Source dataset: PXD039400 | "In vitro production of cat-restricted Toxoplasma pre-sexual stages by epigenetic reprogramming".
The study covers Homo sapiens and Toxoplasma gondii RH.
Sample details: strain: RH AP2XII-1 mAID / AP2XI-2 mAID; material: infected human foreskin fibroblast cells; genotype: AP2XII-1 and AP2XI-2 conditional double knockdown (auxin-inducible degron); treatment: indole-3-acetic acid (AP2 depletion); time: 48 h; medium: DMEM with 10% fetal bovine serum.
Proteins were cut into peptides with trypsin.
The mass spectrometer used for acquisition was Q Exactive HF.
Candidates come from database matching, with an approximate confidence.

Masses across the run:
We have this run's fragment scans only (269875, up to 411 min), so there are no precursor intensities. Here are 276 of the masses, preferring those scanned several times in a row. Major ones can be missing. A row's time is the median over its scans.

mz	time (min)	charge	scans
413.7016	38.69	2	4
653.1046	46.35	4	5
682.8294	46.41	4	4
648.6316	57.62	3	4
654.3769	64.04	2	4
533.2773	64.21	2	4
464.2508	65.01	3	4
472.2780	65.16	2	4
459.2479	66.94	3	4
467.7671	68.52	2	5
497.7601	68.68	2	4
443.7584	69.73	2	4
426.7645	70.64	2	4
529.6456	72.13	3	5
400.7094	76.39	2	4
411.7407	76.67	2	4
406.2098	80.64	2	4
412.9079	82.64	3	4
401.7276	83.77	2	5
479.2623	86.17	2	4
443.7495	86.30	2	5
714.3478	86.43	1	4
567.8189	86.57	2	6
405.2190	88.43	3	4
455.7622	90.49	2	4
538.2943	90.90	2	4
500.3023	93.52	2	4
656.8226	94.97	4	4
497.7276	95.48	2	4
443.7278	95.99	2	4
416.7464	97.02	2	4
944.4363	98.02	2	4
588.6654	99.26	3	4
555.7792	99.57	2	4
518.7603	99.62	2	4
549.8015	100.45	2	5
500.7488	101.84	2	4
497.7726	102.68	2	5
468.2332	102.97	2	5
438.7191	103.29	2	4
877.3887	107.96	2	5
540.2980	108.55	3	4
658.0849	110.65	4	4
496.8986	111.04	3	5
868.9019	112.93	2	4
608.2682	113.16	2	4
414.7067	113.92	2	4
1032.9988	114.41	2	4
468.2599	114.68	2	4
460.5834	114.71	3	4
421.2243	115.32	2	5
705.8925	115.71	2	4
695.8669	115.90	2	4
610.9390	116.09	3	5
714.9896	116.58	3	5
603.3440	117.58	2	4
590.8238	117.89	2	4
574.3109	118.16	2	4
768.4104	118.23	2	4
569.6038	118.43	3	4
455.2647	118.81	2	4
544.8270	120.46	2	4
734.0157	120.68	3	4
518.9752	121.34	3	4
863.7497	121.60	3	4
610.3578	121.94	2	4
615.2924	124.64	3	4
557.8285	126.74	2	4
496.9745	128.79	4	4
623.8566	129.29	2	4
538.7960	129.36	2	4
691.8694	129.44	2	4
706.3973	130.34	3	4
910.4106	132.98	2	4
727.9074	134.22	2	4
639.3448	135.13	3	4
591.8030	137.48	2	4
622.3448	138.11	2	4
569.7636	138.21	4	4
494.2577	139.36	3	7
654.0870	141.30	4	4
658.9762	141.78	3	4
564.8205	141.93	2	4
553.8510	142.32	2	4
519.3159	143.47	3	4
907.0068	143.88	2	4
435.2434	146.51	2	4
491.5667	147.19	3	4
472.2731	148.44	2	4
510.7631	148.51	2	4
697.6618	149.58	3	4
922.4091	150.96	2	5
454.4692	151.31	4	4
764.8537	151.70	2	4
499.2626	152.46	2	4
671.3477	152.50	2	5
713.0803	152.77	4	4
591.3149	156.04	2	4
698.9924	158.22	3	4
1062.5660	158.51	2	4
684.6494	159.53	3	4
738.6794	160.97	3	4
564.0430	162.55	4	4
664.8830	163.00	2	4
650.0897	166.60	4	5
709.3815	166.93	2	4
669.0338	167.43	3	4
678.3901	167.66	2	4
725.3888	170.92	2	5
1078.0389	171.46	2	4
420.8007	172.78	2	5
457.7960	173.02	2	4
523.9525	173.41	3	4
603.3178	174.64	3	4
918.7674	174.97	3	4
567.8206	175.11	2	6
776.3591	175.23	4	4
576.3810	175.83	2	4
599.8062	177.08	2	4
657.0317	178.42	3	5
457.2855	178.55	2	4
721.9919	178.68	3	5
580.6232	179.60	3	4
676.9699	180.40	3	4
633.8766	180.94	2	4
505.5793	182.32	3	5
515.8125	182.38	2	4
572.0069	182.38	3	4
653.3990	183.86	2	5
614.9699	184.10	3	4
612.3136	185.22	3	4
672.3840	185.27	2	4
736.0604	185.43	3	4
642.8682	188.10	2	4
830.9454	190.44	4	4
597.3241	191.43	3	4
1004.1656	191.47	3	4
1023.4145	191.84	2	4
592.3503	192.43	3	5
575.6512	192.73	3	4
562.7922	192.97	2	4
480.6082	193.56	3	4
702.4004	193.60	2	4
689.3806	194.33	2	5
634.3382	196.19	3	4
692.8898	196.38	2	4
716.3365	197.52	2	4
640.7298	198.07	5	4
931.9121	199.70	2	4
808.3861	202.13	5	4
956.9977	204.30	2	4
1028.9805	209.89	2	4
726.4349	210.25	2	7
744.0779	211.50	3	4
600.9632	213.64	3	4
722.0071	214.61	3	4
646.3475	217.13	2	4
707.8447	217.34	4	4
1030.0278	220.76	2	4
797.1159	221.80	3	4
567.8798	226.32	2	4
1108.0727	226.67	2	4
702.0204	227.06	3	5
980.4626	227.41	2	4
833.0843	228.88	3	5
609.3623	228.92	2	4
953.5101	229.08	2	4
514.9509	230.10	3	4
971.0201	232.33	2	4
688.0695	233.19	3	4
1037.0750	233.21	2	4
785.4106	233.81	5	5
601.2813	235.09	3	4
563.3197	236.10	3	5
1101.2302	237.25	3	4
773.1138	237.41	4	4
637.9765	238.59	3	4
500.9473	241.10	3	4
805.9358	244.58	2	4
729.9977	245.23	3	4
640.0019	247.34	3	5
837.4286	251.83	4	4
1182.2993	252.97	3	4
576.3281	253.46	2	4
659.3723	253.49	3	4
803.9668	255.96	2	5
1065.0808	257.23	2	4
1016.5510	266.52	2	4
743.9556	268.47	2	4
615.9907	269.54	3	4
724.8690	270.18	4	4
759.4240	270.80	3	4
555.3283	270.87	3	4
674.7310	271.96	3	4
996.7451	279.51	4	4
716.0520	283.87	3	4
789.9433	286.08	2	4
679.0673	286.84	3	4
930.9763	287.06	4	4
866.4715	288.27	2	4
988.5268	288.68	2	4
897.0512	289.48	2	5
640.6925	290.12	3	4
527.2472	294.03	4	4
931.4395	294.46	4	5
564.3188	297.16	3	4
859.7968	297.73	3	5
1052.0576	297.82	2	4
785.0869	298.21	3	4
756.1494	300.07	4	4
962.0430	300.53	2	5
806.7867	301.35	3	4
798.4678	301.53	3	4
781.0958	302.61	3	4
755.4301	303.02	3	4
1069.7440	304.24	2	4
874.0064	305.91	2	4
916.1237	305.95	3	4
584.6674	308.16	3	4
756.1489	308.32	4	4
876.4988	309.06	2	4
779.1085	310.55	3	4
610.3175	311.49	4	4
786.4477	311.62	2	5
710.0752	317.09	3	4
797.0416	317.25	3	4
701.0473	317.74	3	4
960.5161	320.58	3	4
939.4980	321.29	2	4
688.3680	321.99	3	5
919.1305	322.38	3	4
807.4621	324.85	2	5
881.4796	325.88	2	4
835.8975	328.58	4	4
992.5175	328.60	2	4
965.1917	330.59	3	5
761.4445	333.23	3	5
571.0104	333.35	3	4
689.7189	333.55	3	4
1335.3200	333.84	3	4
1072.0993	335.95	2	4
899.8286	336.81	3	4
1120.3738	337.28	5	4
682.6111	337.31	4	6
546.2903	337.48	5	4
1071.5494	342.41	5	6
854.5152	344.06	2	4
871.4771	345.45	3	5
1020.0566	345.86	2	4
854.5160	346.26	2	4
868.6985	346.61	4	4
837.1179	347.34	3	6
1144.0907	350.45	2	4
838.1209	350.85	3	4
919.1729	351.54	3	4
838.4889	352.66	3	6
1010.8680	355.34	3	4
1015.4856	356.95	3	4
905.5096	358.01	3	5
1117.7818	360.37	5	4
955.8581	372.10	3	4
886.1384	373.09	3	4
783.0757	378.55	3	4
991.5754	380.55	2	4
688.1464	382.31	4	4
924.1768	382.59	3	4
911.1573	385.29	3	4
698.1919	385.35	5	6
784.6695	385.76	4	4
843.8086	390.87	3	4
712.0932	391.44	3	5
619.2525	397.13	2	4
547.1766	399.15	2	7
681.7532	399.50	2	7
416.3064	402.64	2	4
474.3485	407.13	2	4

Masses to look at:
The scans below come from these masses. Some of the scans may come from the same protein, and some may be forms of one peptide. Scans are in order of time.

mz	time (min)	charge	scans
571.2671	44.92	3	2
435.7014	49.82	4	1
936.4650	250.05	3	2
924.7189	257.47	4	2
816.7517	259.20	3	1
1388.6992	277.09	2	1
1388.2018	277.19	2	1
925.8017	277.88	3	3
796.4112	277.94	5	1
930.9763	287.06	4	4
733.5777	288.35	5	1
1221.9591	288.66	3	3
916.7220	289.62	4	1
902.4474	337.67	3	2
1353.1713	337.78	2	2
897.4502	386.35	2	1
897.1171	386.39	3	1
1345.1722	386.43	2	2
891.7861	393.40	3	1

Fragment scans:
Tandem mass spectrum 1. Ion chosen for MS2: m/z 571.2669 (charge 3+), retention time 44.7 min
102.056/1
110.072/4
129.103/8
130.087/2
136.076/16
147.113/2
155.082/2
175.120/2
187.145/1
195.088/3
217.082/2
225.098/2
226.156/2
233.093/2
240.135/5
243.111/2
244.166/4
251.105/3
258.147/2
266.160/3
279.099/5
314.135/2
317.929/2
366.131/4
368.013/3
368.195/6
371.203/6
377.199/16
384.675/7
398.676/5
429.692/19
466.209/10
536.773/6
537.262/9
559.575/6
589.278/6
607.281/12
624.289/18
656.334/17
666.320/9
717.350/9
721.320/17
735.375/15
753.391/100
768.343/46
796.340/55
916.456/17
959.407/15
Match: YDSVHGHYPGEVSHK (99%)
Source protein: Glyceraldehyde-3-phosphate dehydrogenase (TGVEG_289690, A0A125YJ41, Toxoplasma gondii)
Interpreted peaks: 753.391 is y(7), 796.340 is b(7), 768.343 is a(7), 656.334 is y(6), 916.456 is y(8), 377.199 is y(7)^2, 136.076 is imm Y, 735.375 is y(7)-H2O, 959.407 is b(8), 607.281 is internal-PGEVSH, 717.350 is y(13)^2, 129.103 is y(1)-H2O, 368.195 is y(7)-H2O^2, 371.203 is y(3), 279.099 is b(2), 398.676 is b(7)^2, 110.072 is imm H, 366.131 is b(3), 251.105 is a(2), 195.088 is internal-HG, 266.160 is y(2)-H2O, 225.098 is internal-SH, 147.113 is y(1), 155.082 is internal-PG, 130.087 is y(1)-NH3, 102.056 is imm E

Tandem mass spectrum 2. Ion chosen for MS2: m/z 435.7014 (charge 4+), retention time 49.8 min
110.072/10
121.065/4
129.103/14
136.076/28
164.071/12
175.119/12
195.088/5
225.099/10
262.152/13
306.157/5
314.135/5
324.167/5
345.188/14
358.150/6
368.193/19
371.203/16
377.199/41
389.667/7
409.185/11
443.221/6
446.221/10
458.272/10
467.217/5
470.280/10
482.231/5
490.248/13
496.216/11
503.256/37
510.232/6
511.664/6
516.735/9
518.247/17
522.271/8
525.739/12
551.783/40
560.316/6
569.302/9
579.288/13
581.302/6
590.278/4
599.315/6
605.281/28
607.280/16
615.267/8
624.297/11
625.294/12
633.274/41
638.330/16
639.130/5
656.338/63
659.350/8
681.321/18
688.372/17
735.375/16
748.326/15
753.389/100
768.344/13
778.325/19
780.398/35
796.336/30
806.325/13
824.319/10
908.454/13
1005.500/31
Relative to scan 1, this peptide measures about 28.00 Da heavier. The peaks in common include scan 1's y(3), y(6), y(7) and y(7)^2. Moved by the same mass: scan 1's b(7) to 824.319.
Match: (fo)-YDSVHGHYPGEVSHK (70%); else YDS(fo)VHGHYPGEVSHK (15%); else another sequence or form (15%)
The fragments leave the site open.
Source protein: Glyceraldehyde-3-phosphate dehydrogenase (TGVEG_289690, A0A125YJ41, Toxoplasma gondii)
Interpreted peaks, assuming the first: 753.389 is y(7), 656.338 is y(6), 377.199 is y(7)^2, 796.336 is a(7), 136.076 is imm Y, 368.193 is y(7)-H2O^2, 518.247 is y(9)-H2O^2, 371.203 is y(3), 607.280 is internal-PGEVSH, 735.375 is y(7)-H2O, 638.330 is y(6)-H2O, 129.103 is y(1)-H2O, 806.325 is b(7)-H2O, 164.071 is a(1), 624.297 is y(11)^2, 824.319 is b(7), 110.072 is imm H, 470.280 is y(4), 599.315 is y(5), 581.302 is y(5)-H2O, 358.150 is internal-GHY, 324.167 is internal-SVH, 306.157 is y(8)^3

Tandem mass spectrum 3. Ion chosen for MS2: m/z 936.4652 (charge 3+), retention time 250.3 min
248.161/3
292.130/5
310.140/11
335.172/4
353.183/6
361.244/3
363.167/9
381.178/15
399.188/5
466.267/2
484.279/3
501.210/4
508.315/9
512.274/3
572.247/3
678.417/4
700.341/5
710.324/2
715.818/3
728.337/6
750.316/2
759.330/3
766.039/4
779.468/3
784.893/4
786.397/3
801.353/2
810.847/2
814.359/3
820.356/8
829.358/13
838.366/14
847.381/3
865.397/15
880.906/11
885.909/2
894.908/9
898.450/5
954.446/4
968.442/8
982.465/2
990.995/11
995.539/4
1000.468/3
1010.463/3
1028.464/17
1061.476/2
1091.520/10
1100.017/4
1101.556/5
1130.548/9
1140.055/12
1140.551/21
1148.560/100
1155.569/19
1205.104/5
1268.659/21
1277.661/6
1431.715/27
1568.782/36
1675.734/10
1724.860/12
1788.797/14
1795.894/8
Match: EPTAIPW(diox)GQAGVHYIC(cam)ESTGIFLTK (90%)
Source protein: Glyceraldehyde-3-phosphate dehydrogenase (TGVEG_289690, A0A125YJ41, Toxoplasma gondii)
Interpreted peaks: 1148.560 is y(20)^2, 1568.782 is y(13), 1431.715 is y(12), 1140.551 is b(11), 1268.659 is y(11), 1155.569 is y(10), 381.178 is b(4)-H2O, 1724.860 is y(15), 1140.055 is y(20)-NH3^2, 990.995 is y(18)^2, 310.140 is b(3)-H2O, 1091.520 is y(19)-NH3^2, 508.315 is y(4), 1795.894 is y(16), 399.188 is b(4), 1205.104 is y(21)^2, 898.450 is y(16)^2, 784.893 is y(13)^2, 501.210 is internal-PW(diox)GQ, 678.417 is y(6), 1100.017 is y(19)^2, 995.539 is y(9), 512.274 is b(5), 779.468 is y(7), 484.279 is a(5), 361.244 is y(3), 248.161 is y(2), 572.247 is internal-PW(diox)GQA

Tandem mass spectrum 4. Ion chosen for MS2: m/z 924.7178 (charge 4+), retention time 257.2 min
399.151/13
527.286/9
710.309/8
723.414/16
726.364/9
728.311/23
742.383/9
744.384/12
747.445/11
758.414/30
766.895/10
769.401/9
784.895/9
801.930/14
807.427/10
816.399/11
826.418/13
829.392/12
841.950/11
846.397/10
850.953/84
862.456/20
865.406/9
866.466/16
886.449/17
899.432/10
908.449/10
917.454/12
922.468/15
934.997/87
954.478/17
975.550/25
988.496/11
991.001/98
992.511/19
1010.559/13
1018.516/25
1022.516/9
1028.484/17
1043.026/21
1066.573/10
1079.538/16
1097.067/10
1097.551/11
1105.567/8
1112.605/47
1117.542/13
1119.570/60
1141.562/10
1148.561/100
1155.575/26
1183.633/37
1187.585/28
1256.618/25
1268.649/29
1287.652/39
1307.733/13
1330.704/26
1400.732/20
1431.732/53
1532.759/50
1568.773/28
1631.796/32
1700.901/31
Match: AVTVFNEKEPTAIPW(diox)GQAGVHYIC(cam)ESTGIFLTK (40%); else another sequence or form (60%)
Source protein: Glyceraldehyde-3-phosphate dehydrogenase (TGVEG_289690, A0A125YJ41, Toxoplasma gondii), if the peptide is right
Interpreted peaks: 1148.561 is y(20)^2, 991.001 is y(18)^2, 1431.732 is y(12), 1532.759 is y(27)^2, 1287.652 is b(12), 1268.649 is y(11), 1568.773 is y(13), 1155.575 is y(10), 1018.516 is b(9), 1400.732 is b(13), 1097.551 is b(10)-H2O, 784.895 is y(13)^2

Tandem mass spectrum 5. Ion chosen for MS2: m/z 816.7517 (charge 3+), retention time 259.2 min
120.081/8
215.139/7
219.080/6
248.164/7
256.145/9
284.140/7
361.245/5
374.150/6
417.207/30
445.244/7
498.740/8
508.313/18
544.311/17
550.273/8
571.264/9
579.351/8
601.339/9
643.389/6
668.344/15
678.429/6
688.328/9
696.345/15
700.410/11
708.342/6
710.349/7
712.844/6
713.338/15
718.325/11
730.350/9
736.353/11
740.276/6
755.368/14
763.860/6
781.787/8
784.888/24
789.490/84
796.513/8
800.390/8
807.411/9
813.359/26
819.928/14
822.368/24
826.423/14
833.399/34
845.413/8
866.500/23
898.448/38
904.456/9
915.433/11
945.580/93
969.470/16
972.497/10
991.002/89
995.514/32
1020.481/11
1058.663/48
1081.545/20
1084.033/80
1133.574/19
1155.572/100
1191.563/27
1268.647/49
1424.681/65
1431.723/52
Compared with scan 3, this peptide measures about 359.14 Da lighter. Recurring here: scan 3's y(4), y(6), y(10), y(11), y(12), y(13)^2, y(16)^2 and y(18)^2.
Match: AIPWGQAGVHYIC(cam)ESTGIFLTK (99%)
Source protein: Glyceraldehyde-3-phosphate dehydrogenase (TGVEG_289690, A0A125YJ41, Toxoplasma gondii)
Interpreted peaks: 1155.572 is y(10), 991.002 is y(18)^2, 1084.033 is y(19)^2, 1431.723 is y(12), 1268.647 is y(11), 898.448 is y(16)^2, 784.888 is y(13)^2, 866.500 is y(8), 508.313 is y(4), 120.081 is imm F, 248.164 is y(2), 678.429 is y(6), 361.245 is y(3)

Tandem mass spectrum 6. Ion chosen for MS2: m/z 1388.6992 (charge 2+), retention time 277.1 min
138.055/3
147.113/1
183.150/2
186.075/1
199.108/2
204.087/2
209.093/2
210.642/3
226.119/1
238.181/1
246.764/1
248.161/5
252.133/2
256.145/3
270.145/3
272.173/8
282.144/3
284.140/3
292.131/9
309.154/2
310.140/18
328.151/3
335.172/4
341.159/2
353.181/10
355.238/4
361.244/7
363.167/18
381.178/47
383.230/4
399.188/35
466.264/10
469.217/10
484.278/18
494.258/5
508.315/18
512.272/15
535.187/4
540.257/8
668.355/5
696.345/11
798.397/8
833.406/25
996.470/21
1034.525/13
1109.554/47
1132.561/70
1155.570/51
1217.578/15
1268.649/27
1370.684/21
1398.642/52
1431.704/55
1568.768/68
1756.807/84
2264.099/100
Match: EPTAIPWGQAGVHYIC(cam)ESTGIFLTK isolated at M+1 (90%)
Source protein: Glyceraldehyde-3-phosphate dehydrogenase (TGVEG_289690, A0A125YJ41, Toxoplasma gondii)
Interpreted peaks: 2264.099 is y(20), 1132.561 is y(20)^2, 1568.768 is y(13), 1431.704 is y(12), 1155.570 is y(10), 381.178 is b(4)-H2O, 399.188 is b(4), 1268.649 is y(11), 508.315 is y(4), 484.278 is a(5), 310.140 is b(3)-H2O, 512.272 is b(5), 469.217 is internal-PWGQ, 540.257 is internal-PWGQA, 361.244 is y(3), 494.258 is b(5)-H2O, 248.161 is y(2), 383.230 is internal-PTAI, 256.145 is internal-PW-CO, 270.145 is internal-PTA, 284.140 is internal-PW, 328.151 is b(3), 252.133 is internal-PTA-H2O, 199.108 is a(2), 341.159 is internal-PWG, 209.093 is b(2)-H2O, 147.113 is y(1)

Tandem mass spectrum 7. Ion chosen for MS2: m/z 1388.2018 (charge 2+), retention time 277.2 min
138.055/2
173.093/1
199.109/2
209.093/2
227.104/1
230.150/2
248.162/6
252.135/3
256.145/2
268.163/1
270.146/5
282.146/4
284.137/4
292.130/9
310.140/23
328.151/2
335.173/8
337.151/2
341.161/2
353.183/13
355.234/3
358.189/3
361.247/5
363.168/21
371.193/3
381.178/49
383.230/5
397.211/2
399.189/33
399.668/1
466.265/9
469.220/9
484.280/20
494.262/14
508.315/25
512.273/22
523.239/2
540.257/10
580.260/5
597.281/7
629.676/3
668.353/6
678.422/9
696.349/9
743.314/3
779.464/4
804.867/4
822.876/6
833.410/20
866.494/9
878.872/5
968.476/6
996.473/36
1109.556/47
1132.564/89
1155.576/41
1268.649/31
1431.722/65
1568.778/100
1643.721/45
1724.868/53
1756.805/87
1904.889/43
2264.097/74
Relative to scan 3, the neutral mass is about 31.98 Da lighter. The peaks in common include scan 3's y(4), y(6), y(7), y(10), y(11), y(12), y(13) and y(15). Shifted by that mass, divided by the ion's charge: that scan's y(20)^2 to 1132.564.
Match: EPTAIPWGQAGVHYIC(cam)ESTGIFLTK (99%)
Source protein: Glyceraldehyde-3-phosphate dehydrogenase (TGVEG_289690, A0A125YJ41, Toxoplasma gondii)
Interpreted peaks: 1568.778 is y(13), 1132.564 is y(20)^2, 2264.097 is y(20), 1431.722 is y(12), 1724.868 is y(15), 381.178 is b(4)-H2O, 1155.576 is y(10), 399.189 is b(4), 1268.649 is y(11), 508.315 is y(4), 310.140 is b(3)-H2O, 512.273 is b(5), 484.280 is a(5), 494.262 is b(5)-H2O, 540.257 is internal-PWGQA, 469.220 is internal-PWGQ, 678.422 is y(6), 866.494 is y(8), 597.281 is internal-PWGQAG, 248.162 is y(2), 361.247 is y(3), 270.146 is internal-PTA, 383.230 is internal-PTAI, 779.464 is y(7), 371.193 is a(4), 252.135 is internal-PTA-H2O, 341.161 is internal-PWG, 328.151 is b(3), 209.093 is b(2)-H2O, 199.109 is a(2), 230.150 is y(2)-H2O, 173.093 is internal-TA, 227.104 is b(2)

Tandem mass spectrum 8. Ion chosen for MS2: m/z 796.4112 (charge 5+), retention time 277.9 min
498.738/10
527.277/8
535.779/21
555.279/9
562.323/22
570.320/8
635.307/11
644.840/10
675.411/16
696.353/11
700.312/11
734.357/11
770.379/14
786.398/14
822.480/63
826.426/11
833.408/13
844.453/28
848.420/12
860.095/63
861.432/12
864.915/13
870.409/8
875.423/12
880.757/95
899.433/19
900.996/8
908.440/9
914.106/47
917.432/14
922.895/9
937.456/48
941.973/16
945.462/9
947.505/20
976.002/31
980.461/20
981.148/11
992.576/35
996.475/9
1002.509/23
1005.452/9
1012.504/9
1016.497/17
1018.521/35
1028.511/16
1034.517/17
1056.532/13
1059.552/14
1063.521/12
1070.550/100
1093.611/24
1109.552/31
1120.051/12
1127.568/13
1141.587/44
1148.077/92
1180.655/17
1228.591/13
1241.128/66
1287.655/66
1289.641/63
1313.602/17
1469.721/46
Match: AVTVFNEKEPTAIPWGQAGVHYIC(cam)ESTGIFLTK(cam)EK (35%); else another sequence or form (65%)
Source protein: Glyceraldehyde-3-phosphate dehydrogenase (TGVEG_289690, A0A125YJ41, Toxoplasma gondii), if the peptide is right
Interpreted peaks: 1148.077 is y(20)^2, 1287.655 is b(12), 1241.128 is y(21)^2, 1289.641 is y(22)^2, 860.095 is y(22)^3, 822.480 is y(6), 1469.721 is y(12), 992.576 is y(8), 1018.521 is b(9), 1093.611 is y(9), 562.323 is y(4), 1180.655 is y(10), 675.411 is y(5), 941.973 is y(15)^2

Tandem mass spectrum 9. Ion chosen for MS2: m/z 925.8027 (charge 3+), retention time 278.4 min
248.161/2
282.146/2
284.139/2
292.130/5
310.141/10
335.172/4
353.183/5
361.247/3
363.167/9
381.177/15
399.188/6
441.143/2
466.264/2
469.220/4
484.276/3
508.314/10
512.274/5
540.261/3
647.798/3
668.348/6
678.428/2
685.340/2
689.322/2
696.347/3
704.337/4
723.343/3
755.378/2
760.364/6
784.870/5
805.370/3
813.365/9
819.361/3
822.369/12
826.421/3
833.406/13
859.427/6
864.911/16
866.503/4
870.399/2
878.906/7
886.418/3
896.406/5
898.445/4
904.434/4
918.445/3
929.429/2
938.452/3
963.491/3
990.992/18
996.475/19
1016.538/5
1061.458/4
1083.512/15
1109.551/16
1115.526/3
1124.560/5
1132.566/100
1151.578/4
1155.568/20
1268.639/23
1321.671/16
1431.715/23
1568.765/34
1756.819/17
The same neutral mass as scan 7, in a different charge state. Shared peaks include scan 7's y(4), y(6), y(8), y(10), y(11), y(12), y(13) and y(20)^2.
Match: EPTAIPWGQAGVHYIC(cam)ESTGIFLTK (99%)
Source protein: Glyceraldehyde-3-phosphate dehydrogenase (TGVEG_289690, A0A125YJ41, Toxoplasma gondii)
Interpreted peaks: 1132.566 is y(20)^2, 1568.765 is y(13), 1268.639 is y(11), 1431.715 is y(12), 1155.568 is y(10), 990.992 is y(18)^2, 381.177 is b(4)-H2O, 508.314 is y(4), 310.141 is b(3)-H2O, 399.188 is b(4), 512.274 is b(5), 898.445 is y(16)^2, 469.220 is internal-PWGQ, 866.503 is y(8), 484.276 is a(5), 361.247 is y(3), 248.161 is y(2), 678.428 is y(6), 284.139 is internal-PW

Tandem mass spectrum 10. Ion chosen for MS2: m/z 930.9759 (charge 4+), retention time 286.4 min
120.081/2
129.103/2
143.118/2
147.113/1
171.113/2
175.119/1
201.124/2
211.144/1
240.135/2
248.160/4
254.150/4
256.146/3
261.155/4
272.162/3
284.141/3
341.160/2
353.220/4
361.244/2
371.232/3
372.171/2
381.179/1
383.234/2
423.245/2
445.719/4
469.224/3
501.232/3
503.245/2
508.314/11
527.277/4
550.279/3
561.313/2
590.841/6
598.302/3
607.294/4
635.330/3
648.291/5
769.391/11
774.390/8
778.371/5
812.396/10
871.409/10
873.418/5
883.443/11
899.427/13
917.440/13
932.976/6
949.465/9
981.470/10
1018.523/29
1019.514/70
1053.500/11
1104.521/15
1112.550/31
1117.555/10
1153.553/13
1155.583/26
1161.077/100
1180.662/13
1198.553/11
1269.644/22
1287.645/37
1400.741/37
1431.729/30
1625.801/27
Against scan 7, the neutral mass is about 945.49 Da heavier. The peaks in common include that scan's y(2), y(3), y(4), y(10) and y(12).
Match: AVTVFNEKEPTAIPWGQAGVH(cam)YIC(cam)ESTGIFLTK (90%)
Source protein: Glyceraldehyde-3-phosphate dehydrogenase (TGVEG_289690, A0A125YJ41, Toxoplasma gondii)
Interpreted peaks: 1161.077 is y(20)^2, 1019.514 is y(18)^2, 1400.741 is b(13), 1287.645 is b(12), 1112.550 is y(19)^2, 1431.729 is y(12), 1018.523 is b(9), 1625.801 is y(13), 1155.583 is y(10), 1269.644 is b(12)-H2O, 508.314 is y(4), 981.470 is b(26)^3, 1117.555 is y(29)^3, 774.390 is y(20)^3, 353.220 is b(4)-H2O, 248.160 is y(2), 254.150 is b(3)-H2O, 284.141 is internal-PW, 635.330 is b(12)-H2O^2, 501.232 is internal-NEKE, 469.224 is internal-PWGQ, 371.232 is b(4), 256.146 is internal-PW-CO, 272.162 is b(3), 171.113 is b(2), 120.081 is imm F, 361.244 is y(3), 372.171 is internal-WGQ, 341.160 is internal-PWG, 201.124 is internal-VT, 129.103 is y(1)-H2O, 143.118 is a(2), 211.144 is internal-IP, 147.113 is y(1)

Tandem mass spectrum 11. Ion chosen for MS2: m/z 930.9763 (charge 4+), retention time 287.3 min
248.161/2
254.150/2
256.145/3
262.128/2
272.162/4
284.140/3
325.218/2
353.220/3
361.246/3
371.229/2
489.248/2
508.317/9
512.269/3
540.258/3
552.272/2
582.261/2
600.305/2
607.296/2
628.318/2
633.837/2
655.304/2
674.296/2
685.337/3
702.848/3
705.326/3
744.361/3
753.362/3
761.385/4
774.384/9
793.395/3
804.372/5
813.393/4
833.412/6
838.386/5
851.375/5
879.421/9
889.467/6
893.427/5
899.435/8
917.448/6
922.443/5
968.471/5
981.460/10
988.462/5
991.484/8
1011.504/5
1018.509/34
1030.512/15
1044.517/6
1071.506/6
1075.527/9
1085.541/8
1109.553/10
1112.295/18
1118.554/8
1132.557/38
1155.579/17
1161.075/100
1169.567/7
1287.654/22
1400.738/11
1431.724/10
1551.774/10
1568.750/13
Match: AVTVFNEKEPTAIPWGQAGVH(cam)YIC(cam)ESTGIFLTK (40%); else another sequence or form (60%)
Source protein: Glyceraldehyde-3-phosphate dehydrogenase (TGVEG_289690, A0A125YJ41, Toxoplasma gondii), if the peptide is right
Interpreted peaks: 1161.075 is y(20)^2, 1018.509 is b(9), 1287.654 is b(12), 1155.579 is y(10), 1030.512 is y(27)^3, 1400.738 is b(13), 1431.724 is y(12), 981.460 is b(26)^3, 508.317 is y(4), 774.384 is y(20)^3, 889.467 is b(8), 813.393 is y(13)^2, 761.385 is b(7), 272.162 is b(3), 361.246 is y(3), 284.140 is internal-PW, 540.258 is internal-PWGQA, 353.220 is b(4)-H2O, 744.361 is b(7)-NH3, 256.145 is internal-PW-CO, 248.161 is y(2), 254.150 is b(3)-H2O, 600.305 is b(11)-NH3^2, 371.229 is b(4)

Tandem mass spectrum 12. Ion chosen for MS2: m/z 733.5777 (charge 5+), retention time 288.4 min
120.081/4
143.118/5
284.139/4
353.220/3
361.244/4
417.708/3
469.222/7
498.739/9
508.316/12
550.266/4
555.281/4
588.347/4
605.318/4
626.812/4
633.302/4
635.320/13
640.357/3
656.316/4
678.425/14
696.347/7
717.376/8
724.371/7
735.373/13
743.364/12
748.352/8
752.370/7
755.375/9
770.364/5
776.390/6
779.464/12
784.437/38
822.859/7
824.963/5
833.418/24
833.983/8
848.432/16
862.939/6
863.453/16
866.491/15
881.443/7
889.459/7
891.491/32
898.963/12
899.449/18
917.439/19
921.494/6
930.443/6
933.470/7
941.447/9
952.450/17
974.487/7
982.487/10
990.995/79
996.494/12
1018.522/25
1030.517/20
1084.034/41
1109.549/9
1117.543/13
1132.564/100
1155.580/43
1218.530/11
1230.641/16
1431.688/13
Compared with scan 10, this peptide measures about 57.02 Da lighter. Shared peaks include that scan's b(9), y(3), y(4) and y(10). Shifted by that mass, divided by the ion's charge: that scan's y(18)^2 to 990.995, y(19)^2 to 1084.034, y(20)^2 to 1132.564, y(20)^3 to 755.375.
Match: AVTVFNEKEPTAIPWGQAGVHYIC(cam)ESTGIFLTK (90%)
Source protein: Glyceraldehyde-3-phosphate dehydrogenase (TGVEG_289690, A0A125YJ41, Toxoplasma gondii)
Interpreted peaks: 1132.564 is y(20)^2, 990.995 is y(18)^2, 1155.580 is y(10), 1084.034 is y(19)^2, 1018.522 is b(9), 866.491 is y(8), 678.425 is y(6), 635.320 is b(12)-H2O^2, 508.316 is y(4), 743.364 is b(7)-H2O, 779.464 is y(7), 982.487 is y(18)-NH3^2, 755.375 is y(20)^3, 889.459 is y(16)-H2O^2, 933.470 is b(25)^3, 469.222 is internal-PWGQ, 862.939 is y(15)^2, 776.390 is y(13)-NH3^2, 143.118 is a(2), 284.139 is internal-PW, 361.244 is y(3), 120.081 is imm F, 353.220 is b(4)-H2O

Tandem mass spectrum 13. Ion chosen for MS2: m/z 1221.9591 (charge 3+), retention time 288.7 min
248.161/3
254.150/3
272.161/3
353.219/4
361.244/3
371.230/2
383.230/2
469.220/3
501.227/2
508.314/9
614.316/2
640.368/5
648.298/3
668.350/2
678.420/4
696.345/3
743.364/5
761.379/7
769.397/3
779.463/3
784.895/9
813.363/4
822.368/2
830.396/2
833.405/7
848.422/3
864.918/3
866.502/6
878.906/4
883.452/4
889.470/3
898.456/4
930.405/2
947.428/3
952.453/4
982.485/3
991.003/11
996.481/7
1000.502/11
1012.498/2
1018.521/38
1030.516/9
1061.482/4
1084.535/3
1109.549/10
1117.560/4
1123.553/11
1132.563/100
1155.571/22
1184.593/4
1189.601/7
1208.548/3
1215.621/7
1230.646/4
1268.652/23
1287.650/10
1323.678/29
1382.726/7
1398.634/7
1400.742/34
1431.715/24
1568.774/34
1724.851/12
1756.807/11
Same neutral mass as scan 12, in a different charge state and at about the same time. The peaks in common include that scan's y(3), y(4), y(6), y(7), y(8), y(10), y(18)^2 and y(20)^2.
Match: AVTVFNEKEPTAIPWGQAGVHYIC(cam)ESTGIFLTK (99%)
Source protein: Glyceraldehyde-3-phosphate dehydrogenase (TGVEG_289690, A0A125YJ41, Toxoplasma gondii)
Interpreted peaks: 1132.563 is y(20)^2, 1018.521 is b(9), 1568.774 is y(13), 1400.742 is b(13), 1323.678 is y(24)^2, 1431.715 is y(12), 1268.652 is y(11), 1155.571 is y(10), 1724.851 is y(15), 1123.553 is y(20)-H2O^2, 991.003 is y(18)^2, 1000.502 is b(9)-H2O, 1287.650 is b(12), 508.314 is y(4), 784.895 is y(13)^2, 1215.621 is y(22)-H2O^2, 1382.726 is b(13)-H2O, 761.379 is b(7), 1189.601 is b(22)-H2O^2, 866.502 is y(8), 743.364 is b(7)-H2O, 353.219 is b(4)-H2O, 898.456 is y(16)^2, 678.420 is y(6), 889.470 is b(8), 272.161 is b(3), 982.485 is y(18)-NH3^2, 469.220 is internal-PWGQ, 779.463 is y(7), 254.150 is b(3)-H2O, 248.161 is y(2), 361.244 is y(3), 371.230 is b(4), 501.227 is internal-NEKE, 383.230 is internal-PTAI

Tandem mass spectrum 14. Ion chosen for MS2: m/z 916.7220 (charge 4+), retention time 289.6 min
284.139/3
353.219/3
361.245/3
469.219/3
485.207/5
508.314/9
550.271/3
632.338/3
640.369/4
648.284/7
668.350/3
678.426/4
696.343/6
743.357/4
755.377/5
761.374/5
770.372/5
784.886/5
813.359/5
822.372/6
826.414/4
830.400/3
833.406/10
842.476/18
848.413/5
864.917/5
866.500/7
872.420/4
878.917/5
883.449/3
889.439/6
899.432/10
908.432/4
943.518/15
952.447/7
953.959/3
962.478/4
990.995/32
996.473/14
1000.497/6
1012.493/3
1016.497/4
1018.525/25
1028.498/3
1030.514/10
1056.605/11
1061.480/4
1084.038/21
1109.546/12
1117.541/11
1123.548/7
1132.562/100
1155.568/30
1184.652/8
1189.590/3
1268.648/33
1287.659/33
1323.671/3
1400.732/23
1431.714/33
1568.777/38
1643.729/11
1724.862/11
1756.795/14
The same neutral mass as scan 13, at another charge. The peaks in common include that scan's y(11), y(12), y(13), y(13)^2, y(15), y(18)^2, y(20)^2 and y(24)^2.
Match: AVTVFNEKEPTAIPWGQAGVHYIC(cam)ESTGIFLTK (99%)
Source protein: Glyceraldehyde-3-phosphate dehydrogenase (TGVEG_289690, A0A125YJ41, Toxoplasma gondii)
Interpreted peaks: 1132.562 is y(20)^2, 1568.777 is y(13), 1287.659 is b(12), 1431.714 is y(12), 1268.648 is y(11), 990.995 is y(18)^2, 1155.568 is y(10), 1018.525 is b(9), 1400.732 is b(13), 1084.038 is y(19)^2, 1724.862 is y(15), 508.314 is y(4), 1123.548 is y(20)-H2O^2, 866.500 is y(8), 889.439 is y(16)-H2O^2, 1000.497 is b(9)-H2O, 761.374 is b(7), 784.886 is y(13)^2, 755.377 is y(20)^3, 678.426 is y(6), 962.478 is y(17)^2, 953.959 is y(17)-NH3^2, 469.219 is internal-PWGQ, 353.219 is b(4)-H2O, 1189.590 is b(22)-H2O^2, 1323.671 is y(24)^2, 632.338 is b(6), 361.245 is y(3), 284.139 is internal-PW

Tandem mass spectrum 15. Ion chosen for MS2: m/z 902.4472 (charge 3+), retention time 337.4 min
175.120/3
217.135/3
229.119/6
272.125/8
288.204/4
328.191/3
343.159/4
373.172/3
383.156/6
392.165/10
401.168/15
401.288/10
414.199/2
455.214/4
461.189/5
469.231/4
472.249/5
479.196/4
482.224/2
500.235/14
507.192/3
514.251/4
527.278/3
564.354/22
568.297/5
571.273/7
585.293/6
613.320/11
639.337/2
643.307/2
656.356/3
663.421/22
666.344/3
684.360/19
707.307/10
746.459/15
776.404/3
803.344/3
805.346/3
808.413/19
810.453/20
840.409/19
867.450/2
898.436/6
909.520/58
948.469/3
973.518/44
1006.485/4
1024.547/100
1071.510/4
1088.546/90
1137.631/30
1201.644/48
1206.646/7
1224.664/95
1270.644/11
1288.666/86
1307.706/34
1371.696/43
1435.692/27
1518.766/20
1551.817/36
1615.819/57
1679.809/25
Match: GDVEVLAINDPFM(ox)SLDYM(ox)VYLLR (99%)
Source protein: Glyceraldehyde-3-phosphate dehydrogenase (TGVEG_289690, A0A125YJ41, Toxoplasma gondii)
Interpreted peaks: 1024.547 is y(8)-CH4SO, 1224.664 is y(10)-CH4SO, 1088.546 is y(8), 1288.666 is y(10), 909.520 is y(7)-CH4SO, 1615.819 is y(13)-CH4SO, 1201.644 is y(9), 973.518 is y(7), 1371.696 is y(11)-CH4SO, 1137.631 is y(9)-CH4SO, 1435.692 is y(11), 1679.809 is y(13), 663.421 is y(5), 564.354 is y(4), 810.453 is y(6), 1518.766 is y(12)-CH4SO, 840.409 is y(13)^2, 808.413 is y(13)-CH4SO^2, 684.360 is b(7), 401.168 is b(4), 746.459 is y(6)-CH4SO, 500.235 is b(5), 613.320 is b(6), 1270.644 is b(12), 392.165 is internal-PFM(ox), 707.307 is internal-PFM(ox)SLD, 401.288 is y(3), 272.125 is b(3), 229.119 is internal-VE, 383.156 is b(4)-H2O, 1071.510 is y(8)-NH3, 479.196 is internal-PFM(ox)S, 288.204 is y(2), 343.159 is internal-IND, 666.344 is b(7)-H2O, 175.120 is y(1), 507.192 is internal-DPFM(ox), 373.172 is a(4), 414.199 is internal-AIND, 482.224 is b(5)-H2O

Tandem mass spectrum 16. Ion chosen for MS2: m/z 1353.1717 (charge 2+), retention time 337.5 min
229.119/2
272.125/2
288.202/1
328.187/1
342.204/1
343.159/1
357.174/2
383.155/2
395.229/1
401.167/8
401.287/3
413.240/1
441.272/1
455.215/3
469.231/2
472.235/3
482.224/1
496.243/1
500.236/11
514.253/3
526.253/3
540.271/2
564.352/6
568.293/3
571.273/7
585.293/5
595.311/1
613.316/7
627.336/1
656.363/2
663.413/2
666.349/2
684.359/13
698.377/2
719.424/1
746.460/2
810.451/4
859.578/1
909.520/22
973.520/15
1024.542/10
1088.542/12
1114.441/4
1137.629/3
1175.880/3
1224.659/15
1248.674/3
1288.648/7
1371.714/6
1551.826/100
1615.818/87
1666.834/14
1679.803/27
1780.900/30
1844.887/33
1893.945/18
Same neutral mass as scan 15, in a different charge state and at about the same time. Shared peaks include that scan's y(3), y(4), y(5), y(6), y(7), y(8), y(10) and y(13).
Match: GDVEVLAINDPFM(ox)SLDYM(ox)VYLLR (99%)
Source protein: Glyceraldehyde-3-phosphate dehydrogenase (TGVEG_289690, A0A125YJ41, Toxoplasma gondii)
Interpreted peaks: 1615.818 is y(13)-CH4SO, 1844.887 is y(15)-CH4SO, 1679.803 is y(13), 909.520 is y(7)-CH4SO, 973.520 is y(7), 1224.659 is y(10)-CH4SO, 684.359 is b(7), 1088.542 is y(8), 500.236 is b(5), 1024.542 is y(8)-CH4SO, 401.167 is b(4), 613.316 is b(6), 1288.648 is y(10), 564.352 is y(4), 810.451 is y(6), 1137.629 is y(9)-CH4SO, 401.287 is y(3), 666.349 is b(7)-H2O, 663.413 is y(5), 746.460 is y(6)-CH4SO, 656.363 is a(7), 383.155 is b(4)-H2O, 272.125 is b(3), 343.159 is internal-IND, 328.187 is internal-VEV, 595.311 is b(6)-H2O, 413.240 is internal-EVLA, 342.204 is internal-EVL, 482.224 is b(5)-H2O, 441.272 is internal-VEVL, 288.202 is y(2)

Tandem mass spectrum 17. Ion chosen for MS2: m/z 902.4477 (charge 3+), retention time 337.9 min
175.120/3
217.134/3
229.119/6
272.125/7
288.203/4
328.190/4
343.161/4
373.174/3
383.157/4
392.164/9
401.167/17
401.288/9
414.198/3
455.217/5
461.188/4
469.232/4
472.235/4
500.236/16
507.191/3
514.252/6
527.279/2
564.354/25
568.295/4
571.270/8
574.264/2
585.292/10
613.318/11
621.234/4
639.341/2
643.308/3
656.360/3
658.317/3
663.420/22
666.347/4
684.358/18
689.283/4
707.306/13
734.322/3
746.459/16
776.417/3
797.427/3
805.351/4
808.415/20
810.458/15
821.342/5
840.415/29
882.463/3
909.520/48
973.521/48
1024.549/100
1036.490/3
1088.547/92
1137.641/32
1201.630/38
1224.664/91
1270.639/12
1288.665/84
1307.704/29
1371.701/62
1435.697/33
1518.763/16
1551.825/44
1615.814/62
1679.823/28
The same precursor as scan 15. Recurring here: scan 15's y(6), y(7), y(8), y(9), y(10), y(11), y(13) and y(13)^2.
Match: GDVEVLAINDPFM(ox)SLDYM(ox)VYLLR (99%)
Source protein: Glyceraldehyde-3-phosphate dehydrogenase (TGVEG_289690, A0A125YJ41, Toxoplasma gondii)
Interpreted peaks: 1024.549 is y(8)-CH4SO, 1088.547 is y(8), 1224.664 is y(10)-CH4SO, 1288.665 is y(10), 1371.701 is y(11)-CH4SO, 1615.814 is y(13)-CH4SO, 909.520 is y(7)-CH4SO, 973.521 is y(7), 1201.630 is y(9), 1435.697 is y(11), 840.415 is y(13)^2, 1679.823 is y(13), 564.354 is y(4), 663.420 is y(5), 808.415 is y(13)-CH4SO^2, 684.358 is b(7), 401.167 is b(4), 746.459 is y(6)-CH4SO, 1518.763 is y(12)-CH4SO, 500.236 is b(5), 810.458 is y(6), 707.306 is internal-PFM(ox)SLD, 1270.639 is b(12), 613.318 is b(6), 401.288 is y(3), 392.164 is internal-PFM(ox), 272.125 is b(3), 229.119 is internal-VE, 383.157 is b(4)-H2O, 328.190 is internal-VEV, 666.347 is b(7)-H2O, 343.161 is internal-IND, 288.203 is y(2), 414.198 is internal-AIND, 656.360 is a(7), 373.174 is a(4), 507.191 is internal-DPFM(ox), 175.120 is y(1)

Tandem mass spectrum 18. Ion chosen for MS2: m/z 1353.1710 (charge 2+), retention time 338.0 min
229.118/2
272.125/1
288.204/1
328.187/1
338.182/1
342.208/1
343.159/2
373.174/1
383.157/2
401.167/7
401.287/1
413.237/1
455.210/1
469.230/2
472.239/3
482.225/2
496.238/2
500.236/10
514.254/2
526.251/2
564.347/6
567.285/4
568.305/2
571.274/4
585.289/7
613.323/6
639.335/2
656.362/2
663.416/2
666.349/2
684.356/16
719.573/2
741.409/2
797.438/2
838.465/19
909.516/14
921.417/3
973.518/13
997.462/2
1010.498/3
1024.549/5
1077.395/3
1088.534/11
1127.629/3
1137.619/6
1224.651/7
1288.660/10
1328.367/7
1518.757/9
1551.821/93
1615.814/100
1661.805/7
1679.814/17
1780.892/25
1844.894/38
The same precursor as scan 16. The peaks in common include that scan's y(2), y(3), y(4), y(5), y(7), y(8), y(10) and y(13).
Match: GDVEVLAINDPFM(ox)SLDYM(ox)VYLLR (99%)
Source protein: Glyceraldehyde-3-phosphate dehydrogenase (TGVEG_289690, A0A125YJ41, Toxoplasma gondii)
Interpreted peaks: 1615.814 is y(13)-CH4SO, 1844.894 is y(15)-CH4SO, 1679.814 is y(13), 684.356 is b(7), 909.516 is y(7)-CH4SO, 973.518 is y(7), 1088.534 is y(8), 500.236 is b(5), 1288.660 is y(10), 1518.757 is y(12)-CH4SO, 1661.805 is y(13)-H2O, 401.167 is b(4), 564.347 is y(4), 613.323 is b(6), 1024.549 is y(8)-CH4SO, 472.239 is a(5), 797.438 is b(8), 656.362 is a(7), 663.416 is y(5), 666.349 is b(7)-H2O, 383.157 is b(4)-H2O, 482.225 is b(5)-H2O, 343.159 is internal-IND, 401.287 is y(3), 288.204 is y(2), 328.187 is internal-VEV, 272.125 is b(3), 413.237 is internal-EVLA, 373.174 is a(4)

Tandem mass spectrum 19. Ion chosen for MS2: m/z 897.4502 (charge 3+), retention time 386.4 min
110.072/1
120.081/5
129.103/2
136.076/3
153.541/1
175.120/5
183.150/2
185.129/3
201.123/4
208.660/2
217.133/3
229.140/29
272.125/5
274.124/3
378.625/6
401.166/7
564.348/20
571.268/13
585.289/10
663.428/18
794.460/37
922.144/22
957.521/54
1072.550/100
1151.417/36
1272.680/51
Match: GDVEVLAINDPFM(ox)SLDYMVYLLR isolated at M+1 (85%); else another sequence or form (15%)
Source protein: Glyceraldehyde-3-phosphate dehydrogenase (TGVEG_289690, A0A125YJ41, Toxoplasma gondii)
Interpreted peaks: 1072.550 is y(8), 957.521 is y(7), 1272.680 is y(10), 794.460 is y(6), 564.348 is y(4), 663.428 is y(5), 401.166 is b(4), 120.081 is imm F, 272.125 is b(3), 175.120 is y(1), 201.123 is internal-SL, 185.129 is internal-LA, 136.076 is imm Y

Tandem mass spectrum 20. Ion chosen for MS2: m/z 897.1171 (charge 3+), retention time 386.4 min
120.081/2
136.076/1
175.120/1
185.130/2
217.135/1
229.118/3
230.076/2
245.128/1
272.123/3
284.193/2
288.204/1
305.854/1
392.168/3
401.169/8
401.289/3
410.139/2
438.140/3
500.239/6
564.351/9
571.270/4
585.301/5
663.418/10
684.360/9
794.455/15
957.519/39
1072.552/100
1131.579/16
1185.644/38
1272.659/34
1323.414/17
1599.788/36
Compared with scan 15, this peptide measures about 15.99 Da lighter. The peaks in common include scan 15's b(4), b(5), b(7), y(1), y(2), y(3), y(4) and y(5). Shifted by that mass: that scan's y(6) to 794.455, y(7) to 957.519, y(8) to 1072.552, y(9) to 1185.644, y(10) to 1272.659.
Match: GDVEVLAINDPFM(ox)SLDYMVYLLR (99%)
Source protein: Glyceraldehyde-3-phosphate dehydrogenase (TGVEG_289690, A0A125YJ41, Toxoplasma gondii)
Interpreted peaks: 1072.552 is y(8), 957.519 is y(7), 1185.644 is y(9), 1599.788 is b(15)-H2O, 1272.659 is y(10), 794.455 is y(6), 663.418 is y(5), 564.351 is y(4), 684.360 is b(7), 401.169 is b(4), 500.239 is b(5), 229.118 is internal-VE, 272.123 is b(3), 401.289 is y(3), 392.168 is internal-PFM(ox), 410.139 is internal-DYM, 120.081 is imm F, 185.130 is internal-LA, 230.076 is internal-ND, 288.204 is y(2), 175.120 is y(1), 245.128 is internal-PF, 217.135 is internal-PF-CO, 136.076 is imm Y

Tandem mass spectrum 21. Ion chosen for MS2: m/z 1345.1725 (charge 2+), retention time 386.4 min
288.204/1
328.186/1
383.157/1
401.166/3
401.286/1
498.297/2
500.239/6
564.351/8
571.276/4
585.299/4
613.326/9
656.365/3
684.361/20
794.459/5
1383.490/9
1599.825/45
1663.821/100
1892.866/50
Same neutral mass as scan 20, in a different charge state and at about the same time. Shared peaks include scan 20's b(4), b(5), b(7), y(2), y(3), y(4) and y(6).
Match: GDVEVLAINDPFM(ox)SLDYMVYLLR (85%); else another sequence or form (15%)
Source protein: Glyceraldehyde-3-phosphate dehydrogenase (TGVEG_289690, A0A125YJ41, Toxoplasma gondii)
Interpreted peaks: 1663.821 is y(13), 1599.825 is y(13)-CH4SO, 684.361 is b(7), 613.326 is b(6), 564.351 is y(4), 500.239 is b(5), 794.459 is y(6), 401.166 is b(4), 656.365 is a(7), 328.186 is internal-VEV, 383.157 is b(4)-H2O, 401.286 is y(3), 288.204 is y(2)

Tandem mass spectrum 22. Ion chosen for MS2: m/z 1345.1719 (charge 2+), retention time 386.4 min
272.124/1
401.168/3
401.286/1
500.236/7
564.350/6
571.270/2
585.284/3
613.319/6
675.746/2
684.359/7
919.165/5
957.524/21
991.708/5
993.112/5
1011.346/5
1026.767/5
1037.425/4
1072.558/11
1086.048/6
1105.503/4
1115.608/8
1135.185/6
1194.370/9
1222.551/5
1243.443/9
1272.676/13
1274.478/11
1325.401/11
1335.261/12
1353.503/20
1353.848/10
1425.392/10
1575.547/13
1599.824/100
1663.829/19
The same neutral mass as scan 20, in a different charge state and at about the same time. Recurring here: scan 20's b(4), b(5), b(7), y(3), y(4), y(7), y(8) and y(10).
Match: GDVEVLAINDPFM(ox)SLDYMVYLLR (99%)
Source protein: Glyceraldehyde-3-phosphate dehydrogenase (TGVEG_289690, A0A125YJ41, Toxoplasma gondii)
Interpreted peaks: 1599.824 is y(13)-CH4SO, 957.524 is y(7), 1663.829 is y(13), 1272.676 is y(10), 1072.558 is y(8), 684.359 is b(7), 500.236 is b(5), 613.319 is b(6), 564.350 is y(4), 401.168 is b(4), 401.286 is y(3), 272.124 is b(3)

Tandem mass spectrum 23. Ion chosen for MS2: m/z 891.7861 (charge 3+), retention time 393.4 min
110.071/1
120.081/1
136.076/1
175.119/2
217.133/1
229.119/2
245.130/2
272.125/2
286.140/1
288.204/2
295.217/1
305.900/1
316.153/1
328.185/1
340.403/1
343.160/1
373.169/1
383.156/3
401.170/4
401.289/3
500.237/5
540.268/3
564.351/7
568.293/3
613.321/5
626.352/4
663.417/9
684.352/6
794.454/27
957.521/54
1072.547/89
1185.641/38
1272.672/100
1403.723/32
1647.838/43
Relative to scan 22, the neutral mass is about 15.99 Da lighter. Recurring here: that scan's b(5), b(6), b(7), y(3), y(4), y(7), y(8) and y(10). Shifted by that mass: that scan's y(13) to 1647.838.
Match: GDVEVLAINDPFMSLDYMVYLLR (99%)
Source protein: Glyceraldehyde-3-phosphate dehydrogenase (TGVEG_289690, A0A125YJ41, Toxoplasma gondii)
Interpreted peaks: 1272.672 is y(10), 1072.547 is y(8), 957.521 is y(7), 1647.838 is y(13), 1185.641 is y(9), 1403.723 is y(11), 794.454 is y(6), 663.417 is y(5), 564.351 is y(4), 684.352 is b(7), 500.237 is b(5), 613.321 is b(6), 401.170 is b(4), 401.289 is y(3), 383.156 is b(4)-H2O, 229.119 is internal-VE, 175.119 is y(1), 288.204 is y(2), 245.130 is internal-PF, 272.125 is b(3), 343.160 is internal-IND, 328.185 is internal-VEV, 217.133 is internal-PF-CO, 136.076 is imm Y, 316.153 is internal-SLD, 120.081 is imm F

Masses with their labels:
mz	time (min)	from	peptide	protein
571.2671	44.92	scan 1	YDSVHGHYPGEVSHK	Glyceraldehyde-3-phosphate dehydrogenase (A0A125YJ41)
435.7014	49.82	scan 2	(fo)-YDSVHGHYPGEVSHK (site uncertain)	Glyceraldehyde-3-phosphate dehydrogenase (A0A125YJ41)
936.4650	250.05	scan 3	EPTAIPW(diox)GQAGVHYIC(cam)ESTGIFLTK	Glyceraldehyde-3-phosphate dehydrogenase (A0A125YJ41)
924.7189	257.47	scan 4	AVTVFNEKEPTAIPW(diox)GQAGVHYIC(cam)ESTGIFLTK (only a guess)	Glyceraldehyde-3-phosphate dehydrogenase (A0A125YJ41), if the peptide is right
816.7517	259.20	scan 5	AIPWGQAGVHYIC(cam)ESTGIFLTK	Glyceraldehyde-3-phosphate dehydrogenase (A0A125YJ41)
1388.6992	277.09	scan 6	EPTAIPWGQAGVHYIC(cam)ESTGIFLTK isolated at M+1	Glyceraldehyde-3-phosphate dehydrogenase (A0A125YJ41)
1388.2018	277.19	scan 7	EPTAIPWGQAGVHYIC(cam)ESTGIFLTK	Glyceraldehyde-3-phosphate dehydrogenase (A0A125YJ41)
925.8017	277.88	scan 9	EPTAIPWGQAGVHYIC(cam)ESTGIFLTK	Glyceraldehyde-3-phosphate dehydrogenase (A0A125YJ41)
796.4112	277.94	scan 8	AVTVFNEKEPTAIPWGQAGVHYIC(cam)ESTGIFLTK(cam)EK (only a guess)	Glyceraldehyde-3-phosphate dehydrogenase (A0A125YJ41), if the peptide is right
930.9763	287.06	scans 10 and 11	AVTVFNEKEPTAIPWGQAGVH(cam)YIC(cam)ESTGIFLTK	Glyceraldehyde-3-phosphate dehydrogenase (A0A125YJ41)
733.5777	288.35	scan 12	AVTVFNEKEPTAIPWGQAGVHYIC(cam)ESTGIFLTK	Glyceraldehyde-3-phosphate dehydrogenase (A0A125YJ41)
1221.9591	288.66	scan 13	AVTVFNEKEPTAIPWGQAGVHYIC(cam)ESTGIFLTK	Glyceraldehyde-3-phosphate dehydrogenase (A0A125YJ41)
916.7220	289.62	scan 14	AVTVFNEKEPTAIPWGQAGVHYIC(cam)ESTGIFLTK	Glyceraldehyde-3-phosphate dehydrogenase (A0A125YJ41)
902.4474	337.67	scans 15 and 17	GDVEVLAINDPFM(ox)SLDYM(ox)VYLLR	Glyceraldehyde-3-phosphate dehydrogenase (A0A125YJ41)
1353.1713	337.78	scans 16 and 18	GDVEVLAINDPFM(ox)SLDYM(ox)VYLLR	Glyceraldehyde-3-phosphate dehydrogenase (A0A125YJ41)
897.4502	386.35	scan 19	GDVEVLAINDPFM(ox)SLDYMVYLLR isolated at M+1	Glyceraldehyde-3-phosphate dehydrogenase (A0A125YJ41)
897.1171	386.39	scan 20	GDVEVLAINDPFM(ox)SLDYMVYLLR	Glyceraldehyde-3-phosphate dehydrogenase (A0A125YJ41)
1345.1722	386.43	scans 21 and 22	GDVEVLAINDPFM(ox)SLDYMVYLLR	Glyceraldehyde-3-phosphate dehydrogenase (A0A125YJ41)
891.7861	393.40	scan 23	GDVEVLAINDPFMSLDYMVYLLR	Glyceraldehyde-3-phosphate dehydrogenase (A0A125YJ41)

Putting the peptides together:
- Scans 1, 2, 3, 5, 6, 7, 9, 10, 12, 13, 14, 15, 16, 17, 18, 19, 20, 21, 22 and 23: 5 peptides of Glyceraldehyde-3-phosphate dehydrogenase (TGVEG_289690, A0A125YJ41, Toxoplasma gondii). These scans cover residues 174-211 and 221-253 of its 489 residues. Scans 4, 8 and 11 may belong here too.